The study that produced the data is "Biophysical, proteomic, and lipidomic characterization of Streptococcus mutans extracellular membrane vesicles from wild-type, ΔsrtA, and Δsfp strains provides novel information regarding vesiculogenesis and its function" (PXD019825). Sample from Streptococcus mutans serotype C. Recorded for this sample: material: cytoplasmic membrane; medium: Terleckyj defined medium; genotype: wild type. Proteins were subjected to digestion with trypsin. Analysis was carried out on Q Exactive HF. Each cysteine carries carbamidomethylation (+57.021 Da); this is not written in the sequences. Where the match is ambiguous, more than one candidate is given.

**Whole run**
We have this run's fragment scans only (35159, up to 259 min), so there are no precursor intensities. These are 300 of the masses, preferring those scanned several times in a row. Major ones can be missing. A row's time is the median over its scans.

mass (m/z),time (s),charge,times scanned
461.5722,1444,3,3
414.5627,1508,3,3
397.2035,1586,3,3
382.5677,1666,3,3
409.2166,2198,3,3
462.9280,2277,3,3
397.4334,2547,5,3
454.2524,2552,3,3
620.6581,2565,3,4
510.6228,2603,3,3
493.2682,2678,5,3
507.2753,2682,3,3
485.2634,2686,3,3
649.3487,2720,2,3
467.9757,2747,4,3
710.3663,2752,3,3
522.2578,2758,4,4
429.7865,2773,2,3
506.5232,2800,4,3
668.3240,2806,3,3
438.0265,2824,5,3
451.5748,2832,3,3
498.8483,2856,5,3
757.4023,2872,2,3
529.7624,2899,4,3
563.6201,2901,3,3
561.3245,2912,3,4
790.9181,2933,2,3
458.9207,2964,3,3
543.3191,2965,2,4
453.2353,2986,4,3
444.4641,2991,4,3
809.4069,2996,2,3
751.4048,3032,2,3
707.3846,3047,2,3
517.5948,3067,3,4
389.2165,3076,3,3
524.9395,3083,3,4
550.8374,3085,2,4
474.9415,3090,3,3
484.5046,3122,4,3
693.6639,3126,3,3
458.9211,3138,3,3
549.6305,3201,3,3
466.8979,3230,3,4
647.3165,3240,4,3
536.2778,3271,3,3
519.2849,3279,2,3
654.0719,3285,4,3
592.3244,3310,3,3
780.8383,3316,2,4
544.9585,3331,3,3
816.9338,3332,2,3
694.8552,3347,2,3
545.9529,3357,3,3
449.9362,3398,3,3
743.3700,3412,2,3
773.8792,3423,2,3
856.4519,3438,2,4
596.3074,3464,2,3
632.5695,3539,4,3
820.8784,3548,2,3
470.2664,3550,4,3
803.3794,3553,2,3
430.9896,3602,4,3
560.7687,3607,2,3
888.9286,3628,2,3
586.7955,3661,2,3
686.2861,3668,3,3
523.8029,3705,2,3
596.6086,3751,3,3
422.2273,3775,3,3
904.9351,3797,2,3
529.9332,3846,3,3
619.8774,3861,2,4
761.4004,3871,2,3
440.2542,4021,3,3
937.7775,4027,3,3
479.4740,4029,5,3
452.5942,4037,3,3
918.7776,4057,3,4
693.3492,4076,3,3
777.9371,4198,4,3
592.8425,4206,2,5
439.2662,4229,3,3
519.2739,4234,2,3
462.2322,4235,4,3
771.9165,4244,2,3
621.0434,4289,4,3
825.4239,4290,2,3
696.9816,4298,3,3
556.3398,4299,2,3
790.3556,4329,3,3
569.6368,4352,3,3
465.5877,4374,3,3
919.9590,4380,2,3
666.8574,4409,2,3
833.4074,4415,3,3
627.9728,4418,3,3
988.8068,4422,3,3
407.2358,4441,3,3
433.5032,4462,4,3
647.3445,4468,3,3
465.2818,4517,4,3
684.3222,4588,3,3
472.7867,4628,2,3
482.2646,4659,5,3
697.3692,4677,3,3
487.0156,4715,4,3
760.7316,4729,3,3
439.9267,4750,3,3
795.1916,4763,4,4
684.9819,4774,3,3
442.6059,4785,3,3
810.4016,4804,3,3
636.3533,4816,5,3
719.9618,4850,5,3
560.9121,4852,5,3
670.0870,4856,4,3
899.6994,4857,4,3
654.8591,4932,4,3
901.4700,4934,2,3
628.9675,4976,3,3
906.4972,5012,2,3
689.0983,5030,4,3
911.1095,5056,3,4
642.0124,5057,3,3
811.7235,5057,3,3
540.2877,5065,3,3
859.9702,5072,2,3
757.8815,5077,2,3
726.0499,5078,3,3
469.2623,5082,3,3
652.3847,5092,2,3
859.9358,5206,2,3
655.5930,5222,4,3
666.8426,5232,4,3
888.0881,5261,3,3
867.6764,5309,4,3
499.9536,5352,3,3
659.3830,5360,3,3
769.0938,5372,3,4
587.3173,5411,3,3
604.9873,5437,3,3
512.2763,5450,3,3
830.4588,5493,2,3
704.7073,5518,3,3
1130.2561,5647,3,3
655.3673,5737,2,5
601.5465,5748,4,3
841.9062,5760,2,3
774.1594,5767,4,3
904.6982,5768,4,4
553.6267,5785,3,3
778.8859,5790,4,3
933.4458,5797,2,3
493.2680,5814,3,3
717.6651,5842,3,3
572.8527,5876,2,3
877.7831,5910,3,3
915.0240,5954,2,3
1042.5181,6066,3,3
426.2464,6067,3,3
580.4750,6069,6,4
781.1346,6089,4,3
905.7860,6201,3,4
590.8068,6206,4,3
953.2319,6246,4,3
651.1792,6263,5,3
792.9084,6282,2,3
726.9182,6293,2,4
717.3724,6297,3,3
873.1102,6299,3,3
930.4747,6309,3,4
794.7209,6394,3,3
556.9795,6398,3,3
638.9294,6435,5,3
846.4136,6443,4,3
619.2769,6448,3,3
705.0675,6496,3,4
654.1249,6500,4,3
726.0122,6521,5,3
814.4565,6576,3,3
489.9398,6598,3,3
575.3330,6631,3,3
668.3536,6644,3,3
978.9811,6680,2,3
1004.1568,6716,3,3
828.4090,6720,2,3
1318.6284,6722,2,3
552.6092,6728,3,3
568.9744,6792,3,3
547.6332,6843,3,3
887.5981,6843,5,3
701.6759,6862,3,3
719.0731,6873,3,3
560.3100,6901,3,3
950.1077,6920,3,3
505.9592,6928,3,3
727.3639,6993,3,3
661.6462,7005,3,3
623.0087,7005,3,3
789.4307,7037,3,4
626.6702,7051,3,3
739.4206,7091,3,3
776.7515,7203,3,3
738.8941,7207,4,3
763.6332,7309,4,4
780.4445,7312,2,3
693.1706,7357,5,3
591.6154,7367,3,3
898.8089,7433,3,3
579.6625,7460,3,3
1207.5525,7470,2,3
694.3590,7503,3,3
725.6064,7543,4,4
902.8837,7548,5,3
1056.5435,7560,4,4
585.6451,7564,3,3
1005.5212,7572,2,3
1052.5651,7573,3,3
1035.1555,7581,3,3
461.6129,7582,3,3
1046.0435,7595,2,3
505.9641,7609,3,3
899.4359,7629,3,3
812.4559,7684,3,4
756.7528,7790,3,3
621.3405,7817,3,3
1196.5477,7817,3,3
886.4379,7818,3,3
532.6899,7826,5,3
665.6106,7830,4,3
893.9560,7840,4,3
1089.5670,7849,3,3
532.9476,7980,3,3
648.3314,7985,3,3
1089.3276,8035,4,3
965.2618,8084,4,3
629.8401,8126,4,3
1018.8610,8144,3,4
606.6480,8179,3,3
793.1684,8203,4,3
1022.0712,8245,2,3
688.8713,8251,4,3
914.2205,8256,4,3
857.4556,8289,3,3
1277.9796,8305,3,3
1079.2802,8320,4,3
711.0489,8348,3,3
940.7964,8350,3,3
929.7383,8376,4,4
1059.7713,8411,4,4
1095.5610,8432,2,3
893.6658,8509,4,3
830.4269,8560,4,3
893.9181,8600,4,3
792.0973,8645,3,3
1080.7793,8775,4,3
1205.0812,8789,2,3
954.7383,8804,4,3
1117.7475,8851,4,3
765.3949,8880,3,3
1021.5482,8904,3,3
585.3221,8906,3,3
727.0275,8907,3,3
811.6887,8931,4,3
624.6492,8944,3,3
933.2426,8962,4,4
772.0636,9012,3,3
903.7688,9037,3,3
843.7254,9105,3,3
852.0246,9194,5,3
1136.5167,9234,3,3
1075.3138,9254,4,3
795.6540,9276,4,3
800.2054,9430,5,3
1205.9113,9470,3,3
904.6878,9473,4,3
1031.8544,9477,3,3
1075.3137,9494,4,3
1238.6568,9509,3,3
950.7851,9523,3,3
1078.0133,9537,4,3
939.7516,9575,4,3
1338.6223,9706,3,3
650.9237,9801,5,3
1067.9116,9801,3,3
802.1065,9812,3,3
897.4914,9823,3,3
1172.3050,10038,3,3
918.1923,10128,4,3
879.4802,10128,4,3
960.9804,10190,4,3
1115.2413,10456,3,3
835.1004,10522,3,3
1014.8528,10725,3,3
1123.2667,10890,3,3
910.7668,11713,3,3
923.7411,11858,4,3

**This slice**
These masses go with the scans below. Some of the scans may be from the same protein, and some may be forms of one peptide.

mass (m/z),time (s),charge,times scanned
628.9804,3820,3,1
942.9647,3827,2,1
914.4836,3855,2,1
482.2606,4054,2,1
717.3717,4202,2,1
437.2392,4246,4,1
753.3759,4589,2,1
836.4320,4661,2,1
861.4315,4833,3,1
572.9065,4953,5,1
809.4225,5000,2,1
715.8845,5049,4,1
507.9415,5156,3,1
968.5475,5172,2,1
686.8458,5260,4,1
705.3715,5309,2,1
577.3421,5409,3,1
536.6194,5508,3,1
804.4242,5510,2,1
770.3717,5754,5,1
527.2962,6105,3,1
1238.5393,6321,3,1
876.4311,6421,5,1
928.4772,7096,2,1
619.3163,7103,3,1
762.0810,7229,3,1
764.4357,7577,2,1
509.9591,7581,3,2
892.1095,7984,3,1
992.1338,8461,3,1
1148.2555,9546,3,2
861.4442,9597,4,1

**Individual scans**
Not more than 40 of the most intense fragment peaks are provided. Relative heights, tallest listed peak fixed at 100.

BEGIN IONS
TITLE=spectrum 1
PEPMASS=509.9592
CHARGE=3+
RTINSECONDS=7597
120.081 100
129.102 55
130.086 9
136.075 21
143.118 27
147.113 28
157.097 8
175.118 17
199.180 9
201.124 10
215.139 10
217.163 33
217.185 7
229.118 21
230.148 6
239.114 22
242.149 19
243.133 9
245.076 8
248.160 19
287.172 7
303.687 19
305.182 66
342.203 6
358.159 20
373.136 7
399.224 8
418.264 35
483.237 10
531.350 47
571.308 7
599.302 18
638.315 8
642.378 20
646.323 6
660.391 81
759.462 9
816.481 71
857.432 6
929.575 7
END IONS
Rank 1: AGILDELGVELLGTK - almost certain
Peak labels:
129.102 → y1-H2O
130.086 → y1-NH3
147.113 → y1
157.097 → internal GV
201.124 → y4-NH3++
215.139 → internal EL-CO
229.118 → internal LD
230.148 → y2-H2O
242.149 → b3
243.133 → internal EL
245.076 → internal DE
248.160 → y2
287.172 → y3-H2O
305.182 → y3
342.203 → internal ILD
358.159 → internal LDE
399.224 → internal GILD
418.264 → y4
531.350 → y5
571.308 → a6
599.302 → b6
642.378 → y6-H2O
660.391 → y6
759.462 → y7
816.481 → y8

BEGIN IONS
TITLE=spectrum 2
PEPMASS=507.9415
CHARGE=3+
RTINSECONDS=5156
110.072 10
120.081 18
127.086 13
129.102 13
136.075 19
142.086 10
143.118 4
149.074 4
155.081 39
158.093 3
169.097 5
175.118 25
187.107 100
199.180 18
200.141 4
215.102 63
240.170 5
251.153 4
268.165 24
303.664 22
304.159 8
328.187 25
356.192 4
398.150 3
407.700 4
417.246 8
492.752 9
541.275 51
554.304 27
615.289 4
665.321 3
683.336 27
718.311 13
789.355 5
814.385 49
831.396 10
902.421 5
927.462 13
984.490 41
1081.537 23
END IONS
Rank 1: DVLIPGIMEHIER - almost certain
Peak labels:
110.072 → imm. H
127.086 → internal PG-CO
155.081 → internal PG
158.093 → y1-NH3
175.118 → y1
187.107 → a2
215.102 → b2
268.165 → internal IPG
304.159 → y2
328.187 → b3
398.150 → internal MEH
407.700 → y6++
417.246 → y3
492.752 → y8++
541.275 → y9++
554.304 → y4
683.336 → y5
814.385 → y6
927.462 → y7
984.490 → y8
1081.537 → y9

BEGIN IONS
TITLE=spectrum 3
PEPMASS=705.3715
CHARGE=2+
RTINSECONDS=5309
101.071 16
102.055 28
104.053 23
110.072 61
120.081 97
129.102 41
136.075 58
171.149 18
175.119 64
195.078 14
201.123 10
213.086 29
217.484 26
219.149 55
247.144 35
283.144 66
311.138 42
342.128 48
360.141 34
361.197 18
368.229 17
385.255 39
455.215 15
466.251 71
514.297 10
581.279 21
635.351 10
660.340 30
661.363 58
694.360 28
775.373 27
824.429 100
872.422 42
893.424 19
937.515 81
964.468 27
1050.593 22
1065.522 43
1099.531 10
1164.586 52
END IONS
Rank 1: ETEILYFEPIR - almost certain
Peak labels:
102.055 → a1
120.081 → imm. F
136.075 → imm. Y
175.119 → y1
213.086 → b2-H2O
283.144 → internal YF-CO
311.138 → internal YF
342.128 → b3-H2O
360.141 → b3
368.229 → y3-NH3
385.255 → y3
455.215 → b4-H2O
514.297 → y4
661.363 → y5
824.429 → y6
937.515 → y7
1050.593 → y8

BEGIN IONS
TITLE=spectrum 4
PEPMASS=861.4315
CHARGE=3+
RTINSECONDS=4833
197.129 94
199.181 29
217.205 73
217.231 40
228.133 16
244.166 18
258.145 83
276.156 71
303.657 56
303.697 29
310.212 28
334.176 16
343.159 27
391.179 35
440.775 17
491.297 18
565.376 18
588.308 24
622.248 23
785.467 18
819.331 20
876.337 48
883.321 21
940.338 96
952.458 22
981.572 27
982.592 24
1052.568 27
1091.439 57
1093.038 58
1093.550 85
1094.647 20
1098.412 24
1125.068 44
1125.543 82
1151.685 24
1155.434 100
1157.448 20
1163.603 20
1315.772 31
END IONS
Rank 1: IGYPVIVRPAFTLGGTGGGM[+15.9949]CADEK - highly likely
Peak labels:
228.133 → internal LGG
258.145 → y2-H2O
276.156 → y2
310.212 → internal PVI
334.176 → b3
391.179 → y3
440.775 → b8-H2O++
565.376 → internal PVIVR
622.248 → y5
819.331 → y8-CH4SO
883.321 → y8
940.338 → y9
1091.439 → y12-CH4SO
1098.412 → y11
1125.068 → y22++
1155.434 → y12

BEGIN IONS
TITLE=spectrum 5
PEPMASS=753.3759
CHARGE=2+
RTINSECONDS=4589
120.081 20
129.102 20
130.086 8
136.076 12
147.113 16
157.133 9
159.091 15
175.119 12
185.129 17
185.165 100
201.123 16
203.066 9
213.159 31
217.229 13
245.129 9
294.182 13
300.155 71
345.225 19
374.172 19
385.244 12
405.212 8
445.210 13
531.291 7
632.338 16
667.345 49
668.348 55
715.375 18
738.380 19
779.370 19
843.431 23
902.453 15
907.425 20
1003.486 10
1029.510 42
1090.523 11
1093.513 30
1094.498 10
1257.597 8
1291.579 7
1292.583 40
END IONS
Rank 1: IADIWQM[+15.9949]TADAVR - almost certain
Peak labels:
157.133 → a2
159.091 → imm. W
175.119 → y1
185.129 → b2
300.155 → b3
345.225 → y3
445.210 → y8-H2O++
531.291 → y5
632.338 → y6
715.375 → y7-CH4SO
779.370 → y7
843.431 → y8-CH4SO
907.425 → y8
1029.510 → y9-CH4SO
1093.513 → y9

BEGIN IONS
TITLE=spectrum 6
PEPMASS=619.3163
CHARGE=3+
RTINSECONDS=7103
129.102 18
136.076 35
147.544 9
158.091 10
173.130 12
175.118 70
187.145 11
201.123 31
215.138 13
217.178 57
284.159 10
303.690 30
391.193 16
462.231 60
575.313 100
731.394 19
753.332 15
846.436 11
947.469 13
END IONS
Rank 1: LTSILSYMTDGVLATDR - highly likely
Peak labels:
136.076 → imm. Y
158.091 → y1-NH3
173.130 → internal SI-CO
175.118 → y1
187.145 → a2
201.123 → internal SI
215.138 → b2
284.159 → b3-H2O
391.193 → y3
462.231 → y4
575.313 → y5
731.394 → y7
846.436 → y8
947.469 → y9

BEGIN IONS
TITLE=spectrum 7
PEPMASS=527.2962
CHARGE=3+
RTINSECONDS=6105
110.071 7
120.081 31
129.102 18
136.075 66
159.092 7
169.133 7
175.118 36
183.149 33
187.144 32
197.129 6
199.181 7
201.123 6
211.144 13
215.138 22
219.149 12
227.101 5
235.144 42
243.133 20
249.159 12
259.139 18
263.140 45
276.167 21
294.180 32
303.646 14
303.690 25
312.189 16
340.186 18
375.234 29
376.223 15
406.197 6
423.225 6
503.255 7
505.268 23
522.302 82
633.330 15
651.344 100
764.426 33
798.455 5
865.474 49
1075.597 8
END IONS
Rank 1: VYIEPITIEFVTR - almost certain
Peak labels:
120.081 → imm. F
136.075 → imm. Y
175.118 → y1
183.149 → internal PI-CO
187.144 → internal IT-CO
197.129 → internal IT-H2O
201.123 → internal VT
211.144 → internal PI
215.138 → internal IT
227.101 → internal EP
235.144 → a2
243.133 → internal IE
259.139 → y2-NH3
263.140 → b2
276.167 → y2
294.180 → internal PIT-H2O
312.189 → internal PIT
340.186 → internal IEP
375.234 → y3
376.223 → b3
406.197 → internal YIE
505.268 → b4
522.302 → y4
633.330 → y5-H2O
651.344 → y5
764.426 → y6
865.474 → y7
1075.597 → y9

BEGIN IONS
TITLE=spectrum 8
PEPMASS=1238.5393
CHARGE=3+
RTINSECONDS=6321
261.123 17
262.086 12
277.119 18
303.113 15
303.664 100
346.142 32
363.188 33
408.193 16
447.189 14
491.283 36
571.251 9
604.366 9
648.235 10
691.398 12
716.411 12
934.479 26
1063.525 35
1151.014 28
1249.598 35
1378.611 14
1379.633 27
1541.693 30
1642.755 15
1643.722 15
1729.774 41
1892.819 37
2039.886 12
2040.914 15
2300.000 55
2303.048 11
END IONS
Rank 1: MVDTCAAEFESATPYFYSTYEWENESIKSEK at M+1 - almost certain
Peak labels:
261.123 → internal PY
262.086 → internal TC
277.119 → internal EF
303.113 → internal CAA
346.142 → b3
363.188 → y3
408.193 → internal PYF
447.189 → b4
491.283 → y4
571.251 → internal PYFY
604.366 → y5
691.398 → y6
934.479 → y8
1063.525 → y9
1249.598 → y10
1541.693 → y12
1642.755 → y13
1729.774 → y14
1892.819 → y15
2039.886 → y16
2300.000 → y18

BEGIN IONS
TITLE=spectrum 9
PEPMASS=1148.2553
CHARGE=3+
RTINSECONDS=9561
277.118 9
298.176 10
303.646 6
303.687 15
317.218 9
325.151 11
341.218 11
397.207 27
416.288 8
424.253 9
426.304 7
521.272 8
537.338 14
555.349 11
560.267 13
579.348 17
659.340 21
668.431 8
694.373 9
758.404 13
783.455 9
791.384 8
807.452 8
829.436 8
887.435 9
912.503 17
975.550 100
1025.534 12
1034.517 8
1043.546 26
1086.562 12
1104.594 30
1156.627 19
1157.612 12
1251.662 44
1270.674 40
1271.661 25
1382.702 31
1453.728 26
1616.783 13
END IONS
Rank 1: IAVGLTLDEMINPVTGTTYAMFEPALDYVVAK - almost certain
Peak labels:
277.118 → internal FE
298.176 → internal PVT
317.218 → y3
341.218 → b4
397.207 → internal PALD
416.288 → y4
424.253 → internal INPV
537.338 → b6-H2O
555.349 → b6
560.267 → internal PALDY
579.348 → y5
659.340 → internal PALDYV
668.431 → b7
694.373 → y6
783.455 → b8
807.452 → y7
912.503 → b9
975.550 → y9
1025.534 → b10-H2O
1043.546 → b10
1104.594 → y10
1156.627 → b11
1251.662 → y11
1270.674 → b12
1382.702 → y12
1453.728 → y13
1616.783 → y14

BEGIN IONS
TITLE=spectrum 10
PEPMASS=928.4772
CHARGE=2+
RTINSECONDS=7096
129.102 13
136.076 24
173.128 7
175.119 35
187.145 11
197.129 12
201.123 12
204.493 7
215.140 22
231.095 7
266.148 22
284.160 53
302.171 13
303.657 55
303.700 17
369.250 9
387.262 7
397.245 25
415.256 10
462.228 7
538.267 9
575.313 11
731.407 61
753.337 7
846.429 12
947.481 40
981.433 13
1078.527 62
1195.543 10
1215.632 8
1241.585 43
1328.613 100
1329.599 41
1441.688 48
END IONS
The same neutral mass as scan 6, at another charge and at about the same time. The peaks in common include scan 6's b2, y1, y4, y5, y7, y8 and y9.
Rank 1: LTSILSYMTDGVLATDR - almost certain
Peak labels:
136.076 → imm. Y
173.128 → internal SI-CO
175.119 → y1
187.145 → a2
197.129 → b2-H2O
201.123 → internal SI
215.140 → b2
284.160 → b3-H2O
302.171 → b3
387.262 → a4
397.245 → b4-H2O
415.256 → b4
462.228 → y4
575.313 → y5
731.407 → y7
846.429 → y8
947.481 → y9
1078.527 → y10
1241.585 → y11
1328.613 → y12
1441.688 → y13

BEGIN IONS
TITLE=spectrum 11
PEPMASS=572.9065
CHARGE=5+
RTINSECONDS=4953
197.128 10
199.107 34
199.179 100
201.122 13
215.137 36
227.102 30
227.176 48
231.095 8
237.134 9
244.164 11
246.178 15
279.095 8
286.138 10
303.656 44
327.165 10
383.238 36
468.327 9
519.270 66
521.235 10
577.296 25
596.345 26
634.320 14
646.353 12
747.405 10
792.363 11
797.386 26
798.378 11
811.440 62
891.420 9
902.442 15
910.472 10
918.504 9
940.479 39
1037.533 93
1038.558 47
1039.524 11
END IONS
Rank 1: LILGSSLTELGYKDGLYPESQNVHVK - highly likely
Peak labels:
197.128 → internal LT-H2O
199.107 → internal PE-CO
199.179 → a2
201.122 → internal SL
215.137 → internal LT
227.102 → internal PE
227.176 → b2
231.095 → internal TE
237.134 → internal VH
246.178 → y2
286.138 → internal DGL
383.238 → y3
519.270 → y9++
596.345 → y5
811.440 → y7
940.479 → y8
1037.533 → y9

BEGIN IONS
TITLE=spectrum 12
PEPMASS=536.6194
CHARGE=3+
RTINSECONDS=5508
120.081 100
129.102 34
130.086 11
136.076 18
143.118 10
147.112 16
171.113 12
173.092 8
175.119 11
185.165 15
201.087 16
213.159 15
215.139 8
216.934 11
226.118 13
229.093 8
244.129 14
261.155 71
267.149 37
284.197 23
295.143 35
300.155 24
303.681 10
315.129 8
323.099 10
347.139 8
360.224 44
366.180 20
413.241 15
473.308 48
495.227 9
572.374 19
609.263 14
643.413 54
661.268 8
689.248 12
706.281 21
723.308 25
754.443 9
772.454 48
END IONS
Rank 1: FFAENNLEAVLVNK - almost certain
Peak labels:
120.081 → imm. F
129.102 → y1-H2O
130.086 → y1-NH3
143.118 → internal AV-CO
147.112 → y1
171.113 → internal AV
173.092 → internal AE-CO
185.165 → internal VL-CO
201.087 → internal AE
213.159 → internal VL
229.093 → internal NN
244.129 → y2-NH3
261.155 → y2
267.149 → a2
284.197 → internal AVL
295.143 → b2
300.155 → internal EAV
315.129 → internal AEN
360.224 → y3
366.180 → b3
413.241 → internal LEAV
473.308 → y4
495.227 → b4
572.374 → y5
609.263 → b5
643.413 → y6
706.281 → b6-NH3
723.308 → b6
754.443 → y7-H2O
772.454 → y7

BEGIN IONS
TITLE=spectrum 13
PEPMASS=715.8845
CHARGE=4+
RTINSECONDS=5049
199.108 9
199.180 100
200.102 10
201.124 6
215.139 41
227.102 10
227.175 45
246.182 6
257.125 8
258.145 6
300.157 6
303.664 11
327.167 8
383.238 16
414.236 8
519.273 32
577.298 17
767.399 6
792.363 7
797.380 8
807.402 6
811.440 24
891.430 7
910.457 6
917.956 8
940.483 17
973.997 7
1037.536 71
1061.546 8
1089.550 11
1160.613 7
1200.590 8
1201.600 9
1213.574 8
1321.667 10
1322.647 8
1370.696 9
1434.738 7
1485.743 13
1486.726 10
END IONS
Same neutral mass as scan 11, at another charge, but 2 min later. The peaks in common include scan 11's b2, y2, y3, y7, y8, y9 and y9++.
Rank 1: LILGSSLTELGYKDGLYPESQNVHVK - highly likely
Peak labels:
199.108 → internal PE-CO
199.180 → a2
201.124 → internal SL
215.139 → internal LT
227.102 → internal PE
227.175 → b2
246.182 → y2
258.145 → internal LGS
300.157 → internal ELG
383.238 → y3
414.236 → internal KDGL
519.273 → y9++
807.402 → y14++
811.440 → y7
940.483 → y8
973.997 → y17++
1037.536 → y9
1200.590 → y10
1201.600 → y10 iso1
1370.696 → y12
1485.743 → y13

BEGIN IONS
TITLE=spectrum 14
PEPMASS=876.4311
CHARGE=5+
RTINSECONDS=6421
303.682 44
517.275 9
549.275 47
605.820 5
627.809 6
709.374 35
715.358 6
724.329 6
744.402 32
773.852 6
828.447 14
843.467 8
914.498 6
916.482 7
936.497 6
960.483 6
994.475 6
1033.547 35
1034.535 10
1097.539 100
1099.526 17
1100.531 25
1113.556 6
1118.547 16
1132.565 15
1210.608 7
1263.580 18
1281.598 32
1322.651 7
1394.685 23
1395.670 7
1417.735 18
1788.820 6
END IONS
Rank 1: ASPDHPVLVDSYLVGSECEVDAISDGKDVLIPGIM[+15.9949]EHIER - about even
Peak labels:
517.275 → y9-CH4SO++
549.275 → y9++
605.820 → y10++
916.482 → b9
1097.539 → y9
1100.531 → b11-H2O
1118.547 → b11
1210.608 → y10
1263.580 → b12-H2O
1281.598 → b12
1394.685 → b13

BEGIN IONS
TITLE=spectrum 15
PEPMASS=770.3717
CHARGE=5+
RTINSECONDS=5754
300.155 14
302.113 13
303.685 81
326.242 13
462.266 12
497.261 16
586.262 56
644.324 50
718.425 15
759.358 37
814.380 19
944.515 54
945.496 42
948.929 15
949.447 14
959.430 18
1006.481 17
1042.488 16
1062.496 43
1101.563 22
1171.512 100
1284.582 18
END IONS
Rank 1: VKDYLGQEEISAWDLSGQQHYILPDEADFANHR at M+3 - about even
Peak labels:
302.113 → internal WD
497.261 → y4
586.262 → y10++
644.324 → y5
759.358 → y6
959.430 → y8
1062.496 → b9
1171.512 → y10
1284.582 → y11

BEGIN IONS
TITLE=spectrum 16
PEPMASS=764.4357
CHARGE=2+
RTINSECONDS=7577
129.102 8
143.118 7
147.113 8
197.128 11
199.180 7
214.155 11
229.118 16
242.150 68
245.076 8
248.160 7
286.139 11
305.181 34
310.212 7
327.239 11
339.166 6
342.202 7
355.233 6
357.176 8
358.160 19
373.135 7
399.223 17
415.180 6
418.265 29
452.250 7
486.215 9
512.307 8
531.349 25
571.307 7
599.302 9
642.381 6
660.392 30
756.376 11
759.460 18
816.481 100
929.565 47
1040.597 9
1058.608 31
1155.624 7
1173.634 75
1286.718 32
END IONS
The same neutral mass as scan 1, in a different charge state and at about the same time. Recurring here: scan 1's y1, y2, y3, y4, y5, y6, y7 and y8.
Rank 1: AGILDELGVELLGTK - almost certain
Peak labels:
129.102 → y1-H2O
147.113 → y1
214.155 → a3
229.118 → internal LD
242.150 → b3
245.076 → internal DE
248.160 → y2
286.139 → internal GVE
305.181 → y3
327.239 → a4
342.202 → internal ILD
355.233 → b4
358.160 → internal LDE
399.223 → internal GILD
415.180 → internal DELG
418.265 → y4
452.250 → b5-H2O
531.349 → y5
571.307 → a6
599.302 → b6
642.381 → y6-H2O
660.392 → y6
759.460 → y7
816.481 → y8
929.565 → y9
1040.597 → y10-H2O
1058.608 → y10
1155.624 → y11-H2O
1173.634 → y11
1286.718 → y12

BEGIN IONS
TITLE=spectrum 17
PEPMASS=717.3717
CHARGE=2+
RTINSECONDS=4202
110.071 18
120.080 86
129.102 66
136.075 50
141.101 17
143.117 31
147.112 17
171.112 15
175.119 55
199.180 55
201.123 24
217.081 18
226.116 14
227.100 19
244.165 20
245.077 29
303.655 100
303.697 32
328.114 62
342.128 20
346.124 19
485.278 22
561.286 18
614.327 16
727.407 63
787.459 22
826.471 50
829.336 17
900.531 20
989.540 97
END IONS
Rank 1: DETVYVIEVNPR - highly likely
Peak labels:
136.075 → imm. Y
175.119 → y1
201.123 → internal TV
217.081 → a2
245.077 → b2
328.114 → b3-H2O
346.124 → b3
485.278 → y4
614.327 → y5
727.407 → y6
826.471 → y7
989.540 → y8

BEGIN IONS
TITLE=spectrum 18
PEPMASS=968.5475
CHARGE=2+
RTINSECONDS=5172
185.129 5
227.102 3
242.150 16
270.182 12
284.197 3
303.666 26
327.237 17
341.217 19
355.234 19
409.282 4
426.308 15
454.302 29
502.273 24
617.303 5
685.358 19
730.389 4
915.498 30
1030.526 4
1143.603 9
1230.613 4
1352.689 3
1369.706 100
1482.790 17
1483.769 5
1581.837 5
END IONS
Rank 1: AIGLVIPELNGKLDGAAQR at M+1 - highly likely
Peak labels:
185.129 → b2
242.150 → b3
270.182 → internal GLV
284.197 → internal IGL
327.237 → a4
355.234 → b4
426.308 → a5
454.302 → b5
502.273 → y5
617.303 → y6
730.389 → y7
915.498 → y9

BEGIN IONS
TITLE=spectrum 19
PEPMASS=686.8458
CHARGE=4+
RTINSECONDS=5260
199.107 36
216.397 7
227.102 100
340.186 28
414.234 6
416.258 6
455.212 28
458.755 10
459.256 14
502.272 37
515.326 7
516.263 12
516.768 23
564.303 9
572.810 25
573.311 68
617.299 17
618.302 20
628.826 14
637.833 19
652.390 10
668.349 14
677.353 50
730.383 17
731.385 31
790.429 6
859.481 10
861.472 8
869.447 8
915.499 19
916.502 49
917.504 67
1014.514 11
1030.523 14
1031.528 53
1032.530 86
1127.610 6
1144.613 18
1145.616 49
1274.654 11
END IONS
Rank 1: SLEIGVYHNEMPELTNVSDDALVAK - about even
Peak labels:
459.256 → y9++
516.263 → y10++
731.385 → y7
917.504 → y9
1014.514 → y10-NH3
1031.528 → y10

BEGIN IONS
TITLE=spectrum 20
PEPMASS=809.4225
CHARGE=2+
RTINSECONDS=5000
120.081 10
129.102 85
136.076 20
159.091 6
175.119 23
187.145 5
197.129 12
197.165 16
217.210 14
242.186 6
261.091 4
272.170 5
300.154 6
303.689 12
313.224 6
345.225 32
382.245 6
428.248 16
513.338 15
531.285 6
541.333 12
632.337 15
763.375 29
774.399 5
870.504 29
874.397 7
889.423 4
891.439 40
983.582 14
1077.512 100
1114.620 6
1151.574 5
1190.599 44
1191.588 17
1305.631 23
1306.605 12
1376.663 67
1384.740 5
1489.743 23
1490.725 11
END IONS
Compared with scan 5, this peptide measures about 112.09 Da heavier. The peaks in common include scan 5's y1, y3, y5 and y6.
Rank 1: KIADIWQMTADAVR - almost certain
Peak labels:
159.091 → imm. W
175.119 → y1
242.186 → b2
300.154 → internal IAD
313.224 → b3
345.225 → y3
428.248 → b4
513.338 → a5
531.285 → y5
541.333 → b5
632.337 → y6
763.375 → y7
874.397 → y8-NH3
891.439 → y8
1077.512 → y9
1190.599 → y10
1305.631 → y11
1376.663 → y12
1489.743 → y13

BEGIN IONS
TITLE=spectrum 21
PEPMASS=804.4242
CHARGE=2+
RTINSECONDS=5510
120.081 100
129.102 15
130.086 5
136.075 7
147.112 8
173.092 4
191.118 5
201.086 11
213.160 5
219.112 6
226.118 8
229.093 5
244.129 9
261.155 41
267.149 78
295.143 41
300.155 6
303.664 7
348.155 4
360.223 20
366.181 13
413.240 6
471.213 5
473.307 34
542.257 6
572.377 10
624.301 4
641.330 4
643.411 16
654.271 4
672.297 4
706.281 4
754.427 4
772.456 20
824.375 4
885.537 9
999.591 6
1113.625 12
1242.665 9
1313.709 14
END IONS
The same neutral mass as scan 12, in a different charge state and at about the same time. Shared peaks include that scan's b3, y1, y2, y3, y4, y5, y6 and y7.
Rank 1: FFAENNLEAVLVNK - almost certain
Peak labels:
120.081 → imm. F
129.102 → y1-H2O
130.086 → y1-NH3
147.112 → y1
173.092 → internal AE-CO
191.118 → internal FA-CO
201.086 → internal AE
213.160 → internal VL
219.112 → internal FA
229.093 → internal NN
244.129 → y2-NH3
261.155 → y2
267.149 → a2
295.143 → b2
300.155 → internal EAV
348.155 → internal FAE
360.223 → y3
366.181 → b3
413.240 → internal LEAV
473.307 → y4
572.377 → y5
643.411 → y6
706.281 → b6-NH3
772.456 → y7
885.537 → y8
1113.625 → y10
1242.665 → y11
1313.709 → y12

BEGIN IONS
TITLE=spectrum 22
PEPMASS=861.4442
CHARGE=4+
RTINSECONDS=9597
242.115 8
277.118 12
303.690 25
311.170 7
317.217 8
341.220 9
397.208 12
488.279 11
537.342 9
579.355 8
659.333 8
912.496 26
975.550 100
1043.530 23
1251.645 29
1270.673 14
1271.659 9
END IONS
The same neutral mass as scan 9, at another charge. The peaks in common include scan 9's b4, b9, b10, b12, y3, y5, y9 and y11.
Rank 1: IAVGLTLDEMINPVTGTTYAMFEPALDYVVAK - highly likely
Peak labels:
277.118 → internal FE
311.170 → internal NPV
317.217 → y3
341.220 → b4
397.208 → internal PALD
488.279 → y9++
537.342 → b6-H2O
579.355 → y5
912.496 → b9
975.550 → y9
1043.530 → b10
1251.645 → y11
1270.673 → b12

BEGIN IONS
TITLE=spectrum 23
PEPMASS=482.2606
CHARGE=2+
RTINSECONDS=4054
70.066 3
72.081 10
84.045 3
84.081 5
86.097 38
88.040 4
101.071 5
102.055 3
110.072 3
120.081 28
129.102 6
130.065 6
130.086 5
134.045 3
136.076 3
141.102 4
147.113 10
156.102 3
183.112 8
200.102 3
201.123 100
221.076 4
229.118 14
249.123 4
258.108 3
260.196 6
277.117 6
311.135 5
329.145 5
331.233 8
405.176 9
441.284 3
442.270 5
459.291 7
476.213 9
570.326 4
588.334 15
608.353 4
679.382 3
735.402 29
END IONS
Rank 1: DLFEQALK - almost certain
Peak labels:
84.045 → imm. E-H2O
84.081 → imm. K-NH3
86.097 → imm. L/I
88.040 → a1
101.071 → imm. Q
102.055 → imm. E
120.081 → imm. F
129.102 → y1-H2O
130.086 → y1-NH3
147.113 → y1
200.102 → internal QA
201.123 → a2
229.118 → b2
249.123 → internal FE-CO
258.108 → internal EQ
260.196 → y2
277.117 → internal FE
311.135 → internal EQA-H2O
329.145 → internal EQA
331.233 → y3
405.176 → internal FEQ
441.284 → y4-H2O
442.270 → y4-NH3
459.291 → y4
476.213 → internal FEQA
570.326 → y5-H2O
588.334 → y5
735.402 → y6

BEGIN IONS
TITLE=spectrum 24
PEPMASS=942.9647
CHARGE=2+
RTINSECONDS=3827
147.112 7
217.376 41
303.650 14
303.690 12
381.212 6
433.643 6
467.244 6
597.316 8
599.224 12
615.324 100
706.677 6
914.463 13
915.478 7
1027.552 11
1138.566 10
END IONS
Rank 1: IEGGCNVQLALDPHSFK - highly likely
Peak labels:
147.112 → y1
381.212 → y3
597.316 → y5-H2O
615.324 → y5
914.463 → y8
1027.552 → y9

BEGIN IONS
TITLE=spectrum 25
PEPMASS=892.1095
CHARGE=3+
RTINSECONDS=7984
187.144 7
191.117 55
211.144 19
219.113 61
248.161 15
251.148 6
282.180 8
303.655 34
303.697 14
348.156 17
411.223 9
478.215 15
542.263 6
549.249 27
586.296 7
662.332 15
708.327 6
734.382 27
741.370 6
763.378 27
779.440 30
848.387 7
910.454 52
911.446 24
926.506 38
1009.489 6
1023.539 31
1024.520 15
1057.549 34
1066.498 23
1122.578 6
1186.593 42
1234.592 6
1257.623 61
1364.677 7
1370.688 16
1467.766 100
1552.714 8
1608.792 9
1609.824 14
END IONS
Rank 1: AFEASYFHLPAFGNVIFTIADDTK - almost certain
Peak labels:
191.117 → a2
219.113 → b2
248.161 → y2
282.180 → internal LPA
348.156 → b3
478.215 → y4
549.249 → y5
586.296 → internal PAFGNV
662.332 → y6
763.378 → y7
910.454 → y8
1023.539 → y9
1066.498 → b9
1234.592 → b11
1552.714 → b14

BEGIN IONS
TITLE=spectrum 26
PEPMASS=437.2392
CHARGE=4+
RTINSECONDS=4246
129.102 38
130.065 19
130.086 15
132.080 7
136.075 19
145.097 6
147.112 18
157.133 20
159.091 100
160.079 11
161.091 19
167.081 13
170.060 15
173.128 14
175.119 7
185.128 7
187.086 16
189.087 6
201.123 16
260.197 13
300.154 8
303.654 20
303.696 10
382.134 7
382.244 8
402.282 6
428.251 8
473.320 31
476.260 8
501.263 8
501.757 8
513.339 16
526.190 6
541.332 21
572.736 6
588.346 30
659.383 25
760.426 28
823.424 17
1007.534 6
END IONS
Against scan 20, this peptide measures about 128.10 Da heavier. The peaks in common include scan 20's b4 and b5. Moved by the same mass: scan 20's y3 to 473.320 (y4 here), y5 to 659.383 (y6 here), y6 to 760.426 (y7 here).
Rank 1: KIADIWQMTADAVRK - almost certain
Peak labels:
129.102 → y1-H2O
130.086 → y1-NH3
147.112 → y1
157.133 → internal IA-CO
159.091 → imm. W
185.128 → internal IA
300.154 → internal IAD
402.282 → y3
428.251 → b4
473.320 → y4
501.263 → y9-H2O++
501.757 → y9-NH3++
513.339 → a5
541.332 → b5
588.346 → y5
659.383 → y6
760.426 → y7

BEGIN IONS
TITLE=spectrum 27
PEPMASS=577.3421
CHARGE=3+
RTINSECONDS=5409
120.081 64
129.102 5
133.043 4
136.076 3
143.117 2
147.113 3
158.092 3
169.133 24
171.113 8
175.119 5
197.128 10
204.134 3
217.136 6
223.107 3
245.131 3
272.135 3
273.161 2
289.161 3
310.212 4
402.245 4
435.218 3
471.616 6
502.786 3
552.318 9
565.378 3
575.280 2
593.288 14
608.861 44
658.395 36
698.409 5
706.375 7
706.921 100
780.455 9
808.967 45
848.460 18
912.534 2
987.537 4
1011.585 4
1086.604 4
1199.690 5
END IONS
Rank 1: IGFPVLVRPSYVLGGR - almost certain
Peak labels:
120.081 → imm. F
136.076 → imm. Y
143.117 → a2
158.092 → y1-NH3
169.133 → internal PV-CO
171.113 → b2
175.119 → y1
197.128 → internal PV
272.135 → y3-NH3
289.161 → y3
310.212 → internal PVL
402.245 → y4
471.616 → y13+++
502.786 → y9++
552.318 → y10++
565.378 → internal PVLVR
608.861 → y11++
658.395 → y12++
698.409 → y13-NH3++
706.921 → y13++
780.455 → y14++
808.967 → y15++
848.460 → y8
987.537 → y9-NH3
1086.604 → y10-NH3
1199.690 → y11-NH3

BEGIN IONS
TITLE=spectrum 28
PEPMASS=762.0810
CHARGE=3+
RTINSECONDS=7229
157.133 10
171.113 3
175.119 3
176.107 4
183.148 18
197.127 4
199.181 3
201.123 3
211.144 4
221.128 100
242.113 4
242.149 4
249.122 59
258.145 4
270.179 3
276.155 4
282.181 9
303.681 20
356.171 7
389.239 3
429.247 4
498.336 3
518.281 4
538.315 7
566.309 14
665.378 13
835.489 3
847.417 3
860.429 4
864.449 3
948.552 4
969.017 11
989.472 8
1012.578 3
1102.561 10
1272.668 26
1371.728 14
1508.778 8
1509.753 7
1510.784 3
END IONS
Rank 1: TFVPIAFHVGLLENLDELEK - almost certain
Peak labels:
171.113 → internal GL
183.148 → internal PI-CO
197.127 → internal VP
211.144 → internal PI
221.128 → a2
249.122 → b2
258.145 → y2-H2O
270.179 → internal VGL
276.155 → y2
282.181 → internal PIA
356.171 → internal AFH
389.239 → y3
429.247 → internal PIAF
518.281 → y4
566.309 → internal PIAFH
665.378 → internal PIAFHV
860.429 → y7
969.017 → y17++
989.472 → y8
1012.578 → b9
1102.561 → y9
1272.668 → y11
1371.728 → y12
1508.778 → y13

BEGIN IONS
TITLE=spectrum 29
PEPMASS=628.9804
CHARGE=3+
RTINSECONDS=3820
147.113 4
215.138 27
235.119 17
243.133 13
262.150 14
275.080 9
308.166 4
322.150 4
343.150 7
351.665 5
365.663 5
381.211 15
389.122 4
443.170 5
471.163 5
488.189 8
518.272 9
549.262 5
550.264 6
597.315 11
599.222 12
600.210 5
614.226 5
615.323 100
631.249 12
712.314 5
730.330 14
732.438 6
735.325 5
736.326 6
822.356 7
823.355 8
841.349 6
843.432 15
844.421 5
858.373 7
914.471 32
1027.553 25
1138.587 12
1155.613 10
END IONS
The same neutral mass as scan 24, at another charge and at about the same time. The peaks in common include scan 24's y1, y3, y5, y8 and y9.
Rank 1: IEGGCNVQLALDPHSFK - almost certain
Peak labels:
147.113 → y1
215.138 → a2
235.119 → internal PH
243.133 → b2
275.080 → internal CN
308.166 → y5++
322.150 → internal PHS
381.211 → y3
389.122 → internal GGCN
518.272 → y4
597.315 → y5-H2O
614.226 → b6-NH3
615.323 → y5
631.249 → b6
712.314 → b7-H2O
841.349 → b8-NH3
843.432 → y7
858.373 → b8
914.471 → y8
1027.553 → y9
1138.587 → y10-NH3
1155.613 → y10

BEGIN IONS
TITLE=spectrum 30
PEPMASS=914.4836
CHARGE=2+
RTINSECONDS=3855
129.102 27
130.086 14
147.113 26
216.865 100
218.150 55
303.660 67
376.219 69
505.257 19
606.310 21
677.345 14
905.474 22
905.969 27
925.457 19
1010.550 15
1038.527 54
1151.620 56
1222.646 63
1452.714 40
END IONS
Rank 1: RFSNIGYSILATEGTAK - almost certain
Peak labels:
129.102 → y1-H2O
130.086 → y1-NH3
147.113 → y1
218.150 → y2
376.219 → y4
505.257 → b4
606.310 → y6
677.345 → y7
905.474 → precursor-H2O++
905.969 → precursor-NH3++
925.457 → b8
1038.527 → b9
1151.620 → b10
1222.646 → b11

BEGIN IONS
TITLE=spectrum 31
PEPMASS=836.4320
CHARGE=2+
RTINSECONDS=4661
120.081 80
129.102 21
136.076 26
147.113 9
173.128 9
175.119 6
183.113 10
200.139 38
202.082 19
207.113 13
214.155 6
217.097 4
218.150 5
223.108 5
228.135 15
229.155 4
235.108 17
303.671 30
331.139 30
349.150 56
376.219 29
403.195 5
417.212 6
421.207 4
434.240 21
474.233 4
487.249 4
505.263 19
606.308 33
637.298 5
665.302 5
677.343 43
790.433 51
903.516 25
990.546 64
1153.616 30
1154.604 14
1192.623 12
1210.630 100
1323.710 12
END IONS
Relative to scan 30, the neutral mass is about 156.10 Da lighter. Recurring here: that scan's y1, y2, y4, y6 and y7. Shifted by that mass: that scan's b4 to 349.150 (b3 here).
Rank 1: FSNIGYSILATEGTAK - almost certain
Peak labels:
120.081 → imm. F
129.102 → y1-H2O
136.076 → imm. Y
147.113 → y1
200.139 → y2-H2O
202.082 → internal SN
207.113 → a2
217.097 → b2-H2O
218.150 → y2
228.135 → internal NI
235.108 → b2
331.139 → b3-H2O
349.150 → b3
376.219 → y4
421.207 → internal IGYS
487.249 → y5-H2O
505.263 → y5
606.308 → y6
665.302 → b6-NH3
677.343 → y7
790.433 → y8
903.516 → y9
990.546 → y10
1153.616 → y11
1192.623 → y12-H2O
1210.630 → y12
1323.710 → y13

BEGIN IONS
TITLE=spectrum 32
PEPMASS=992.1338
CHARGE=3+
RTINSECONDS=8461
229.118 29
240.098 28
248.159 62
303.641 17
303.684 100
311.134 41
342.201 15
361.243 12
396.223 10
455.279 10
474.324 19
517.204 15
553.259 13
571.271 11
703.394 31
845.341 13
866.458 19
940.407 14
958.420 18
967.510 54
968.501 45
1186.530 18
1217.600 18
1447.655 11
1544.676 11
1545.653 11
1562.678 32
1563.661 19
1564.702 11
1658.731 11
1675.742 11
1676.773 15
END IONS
Rank 1: EQALECNILDILDDDSYTYNDLITK - almost certain
Peak labels:
229.118 → internal LD
240.098 → b2-H2O
248.159 → y2
311.134 → b3-H2O
342.201 → internal ILD
361.243 → y3
474.324 → y4
517.204 → internal LECN
553.259 → b5-H2O
571.271 → b5
703.394 → y6
845.341 → b7
866.458 → y7
940.407 → b8-H2O
958.420 → b8
967.510 → y8
1186.530 → b10
1217.600 → y10
1447.655 → y12
1544.676 → y13-H2O
1545.653 → y13-NH3
1562.678 → y13
1658.731 → y14-NH3
1675.742 → y14

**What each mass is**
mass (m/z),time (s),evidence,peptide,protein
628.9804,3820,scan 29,IEGGCNVQLALDPHSFK,carB
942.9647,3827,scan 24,IEGGCNVQLALDPHSFK,carB
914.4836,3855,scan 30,RFSNIGYSILATEGTAK,carB
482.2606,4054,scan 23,DLFEQALK,carB
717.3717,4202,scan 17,DETVYVIEVNPR,carB
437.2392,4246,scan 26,KIADIWQMTADAVRK,carB
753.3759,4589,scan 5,IADIWQM[+15.9949]TADAVR,carB
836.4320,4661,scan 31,FSNIGYSILATEGTAK,carB
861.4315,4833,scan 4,IGYPVIVRPAFTLGGTGGGM[+15.9949]CADEK,carB
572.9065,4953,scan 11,LILGSSLTELGYKDGLYPESQNVHVK,carB
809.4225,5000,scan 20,KIADIWQMTADAVR,carB
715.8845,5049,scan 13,LILGSSLTELGYKDGLYPESQNVHVK,carB
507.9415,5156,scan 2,DVLIPGIMEHIER,carB
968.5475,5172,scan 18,AIGLVIPELNGKLDGAAQR at M+1,gapC
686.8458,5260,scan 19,SLEIGVYHNEMPELTNVSDDALVAK (uncertain),"carB, if the peptide is right"
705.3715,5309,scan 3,ETEILYFEPIR,glutamate--cysteine ligase (A0AAX1K170)
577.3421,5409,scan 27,IGFPVLVRPSYVLGGR,carB
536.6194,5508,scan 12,FFAENNLEAVLVNK,carB
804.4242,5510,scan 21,FFAENNLEAVLVNK,carB
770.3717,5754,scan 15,VKDYLGQEEISAWDLSGQQHYILPDEADFANHR at M+3 (uncertain),"glutamate--cysteine ligase (A0AAX1K170), if the peptide is right"
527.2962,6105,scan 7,VYIEPITIEFVTR,carB
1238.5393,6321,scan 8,MVDTCAAEFESATPYFYSTYEWENESIKSEK at M+1,carB
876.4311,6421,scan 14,ASPDHPVLVDSYLVGSECEVDAISDGKDVLIPGIM[+15.9949]EHIER (uncertain),"carB, if the peptide is right"
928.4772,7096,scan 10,LTSILSYMTDGVLATDR,vicK
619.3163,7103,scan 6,LTSILSYMTDGVLATDR,vicK
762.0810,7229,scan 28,TFVPIAFHVGLLENLDELEK,glutamate--cysteine ligase (A0AAX1K170)
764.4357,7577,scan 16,AGILDELGVELLGTK,carB
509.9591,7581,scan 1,AGILDELGVELLGTK,carB
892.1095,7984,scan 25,AFEASYFHLPAFGNVIFTIADDTK,carB
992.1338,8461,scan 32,EQALECNILDILDDDSYTYNDLITK,vicK
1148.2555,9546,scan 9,IAVGLTLDEMINPVTGTTYAMFEPALDYVVAK,carB
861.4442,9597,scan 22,IAVGLTLDEMINPVTGTTYAMFEPALDYVVAK,carB

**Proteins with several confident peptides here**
- Scans 1, 2, 4, 5, 7, 8, 9, 11, 12, 13, 16, 17, 20, 21, 22, 23, 24, 25, 26, 27, 29, 30 and 31: 18 peptides of Carbamoyl phosphate synthase large chain (carB, Q8DUP3). These scans cover residues 64-76, 105-119, 162-186, 277-293, 325-356, 494-508, 521-551, 668-675, 700-715, 763-775, 825-836, 859-884, 924-947 and 956-986 of its 1059 residues. Scans 14 and 19 may belong here too.
- Scans 3 and 28: 2 peptides of glutamate--cysteine ligase (IGS65_006795, A0AAX1K170). These scans cover residues 267-277 and 336-355 of its 428 residues. Scan 15 may belong here too.
- Scans 6, 10 and 32: 2 peptides of histidine kinase (vicK, A0AAX1K2Z0). These scans cover residues 96-112 and 132-156 of its 450 residues.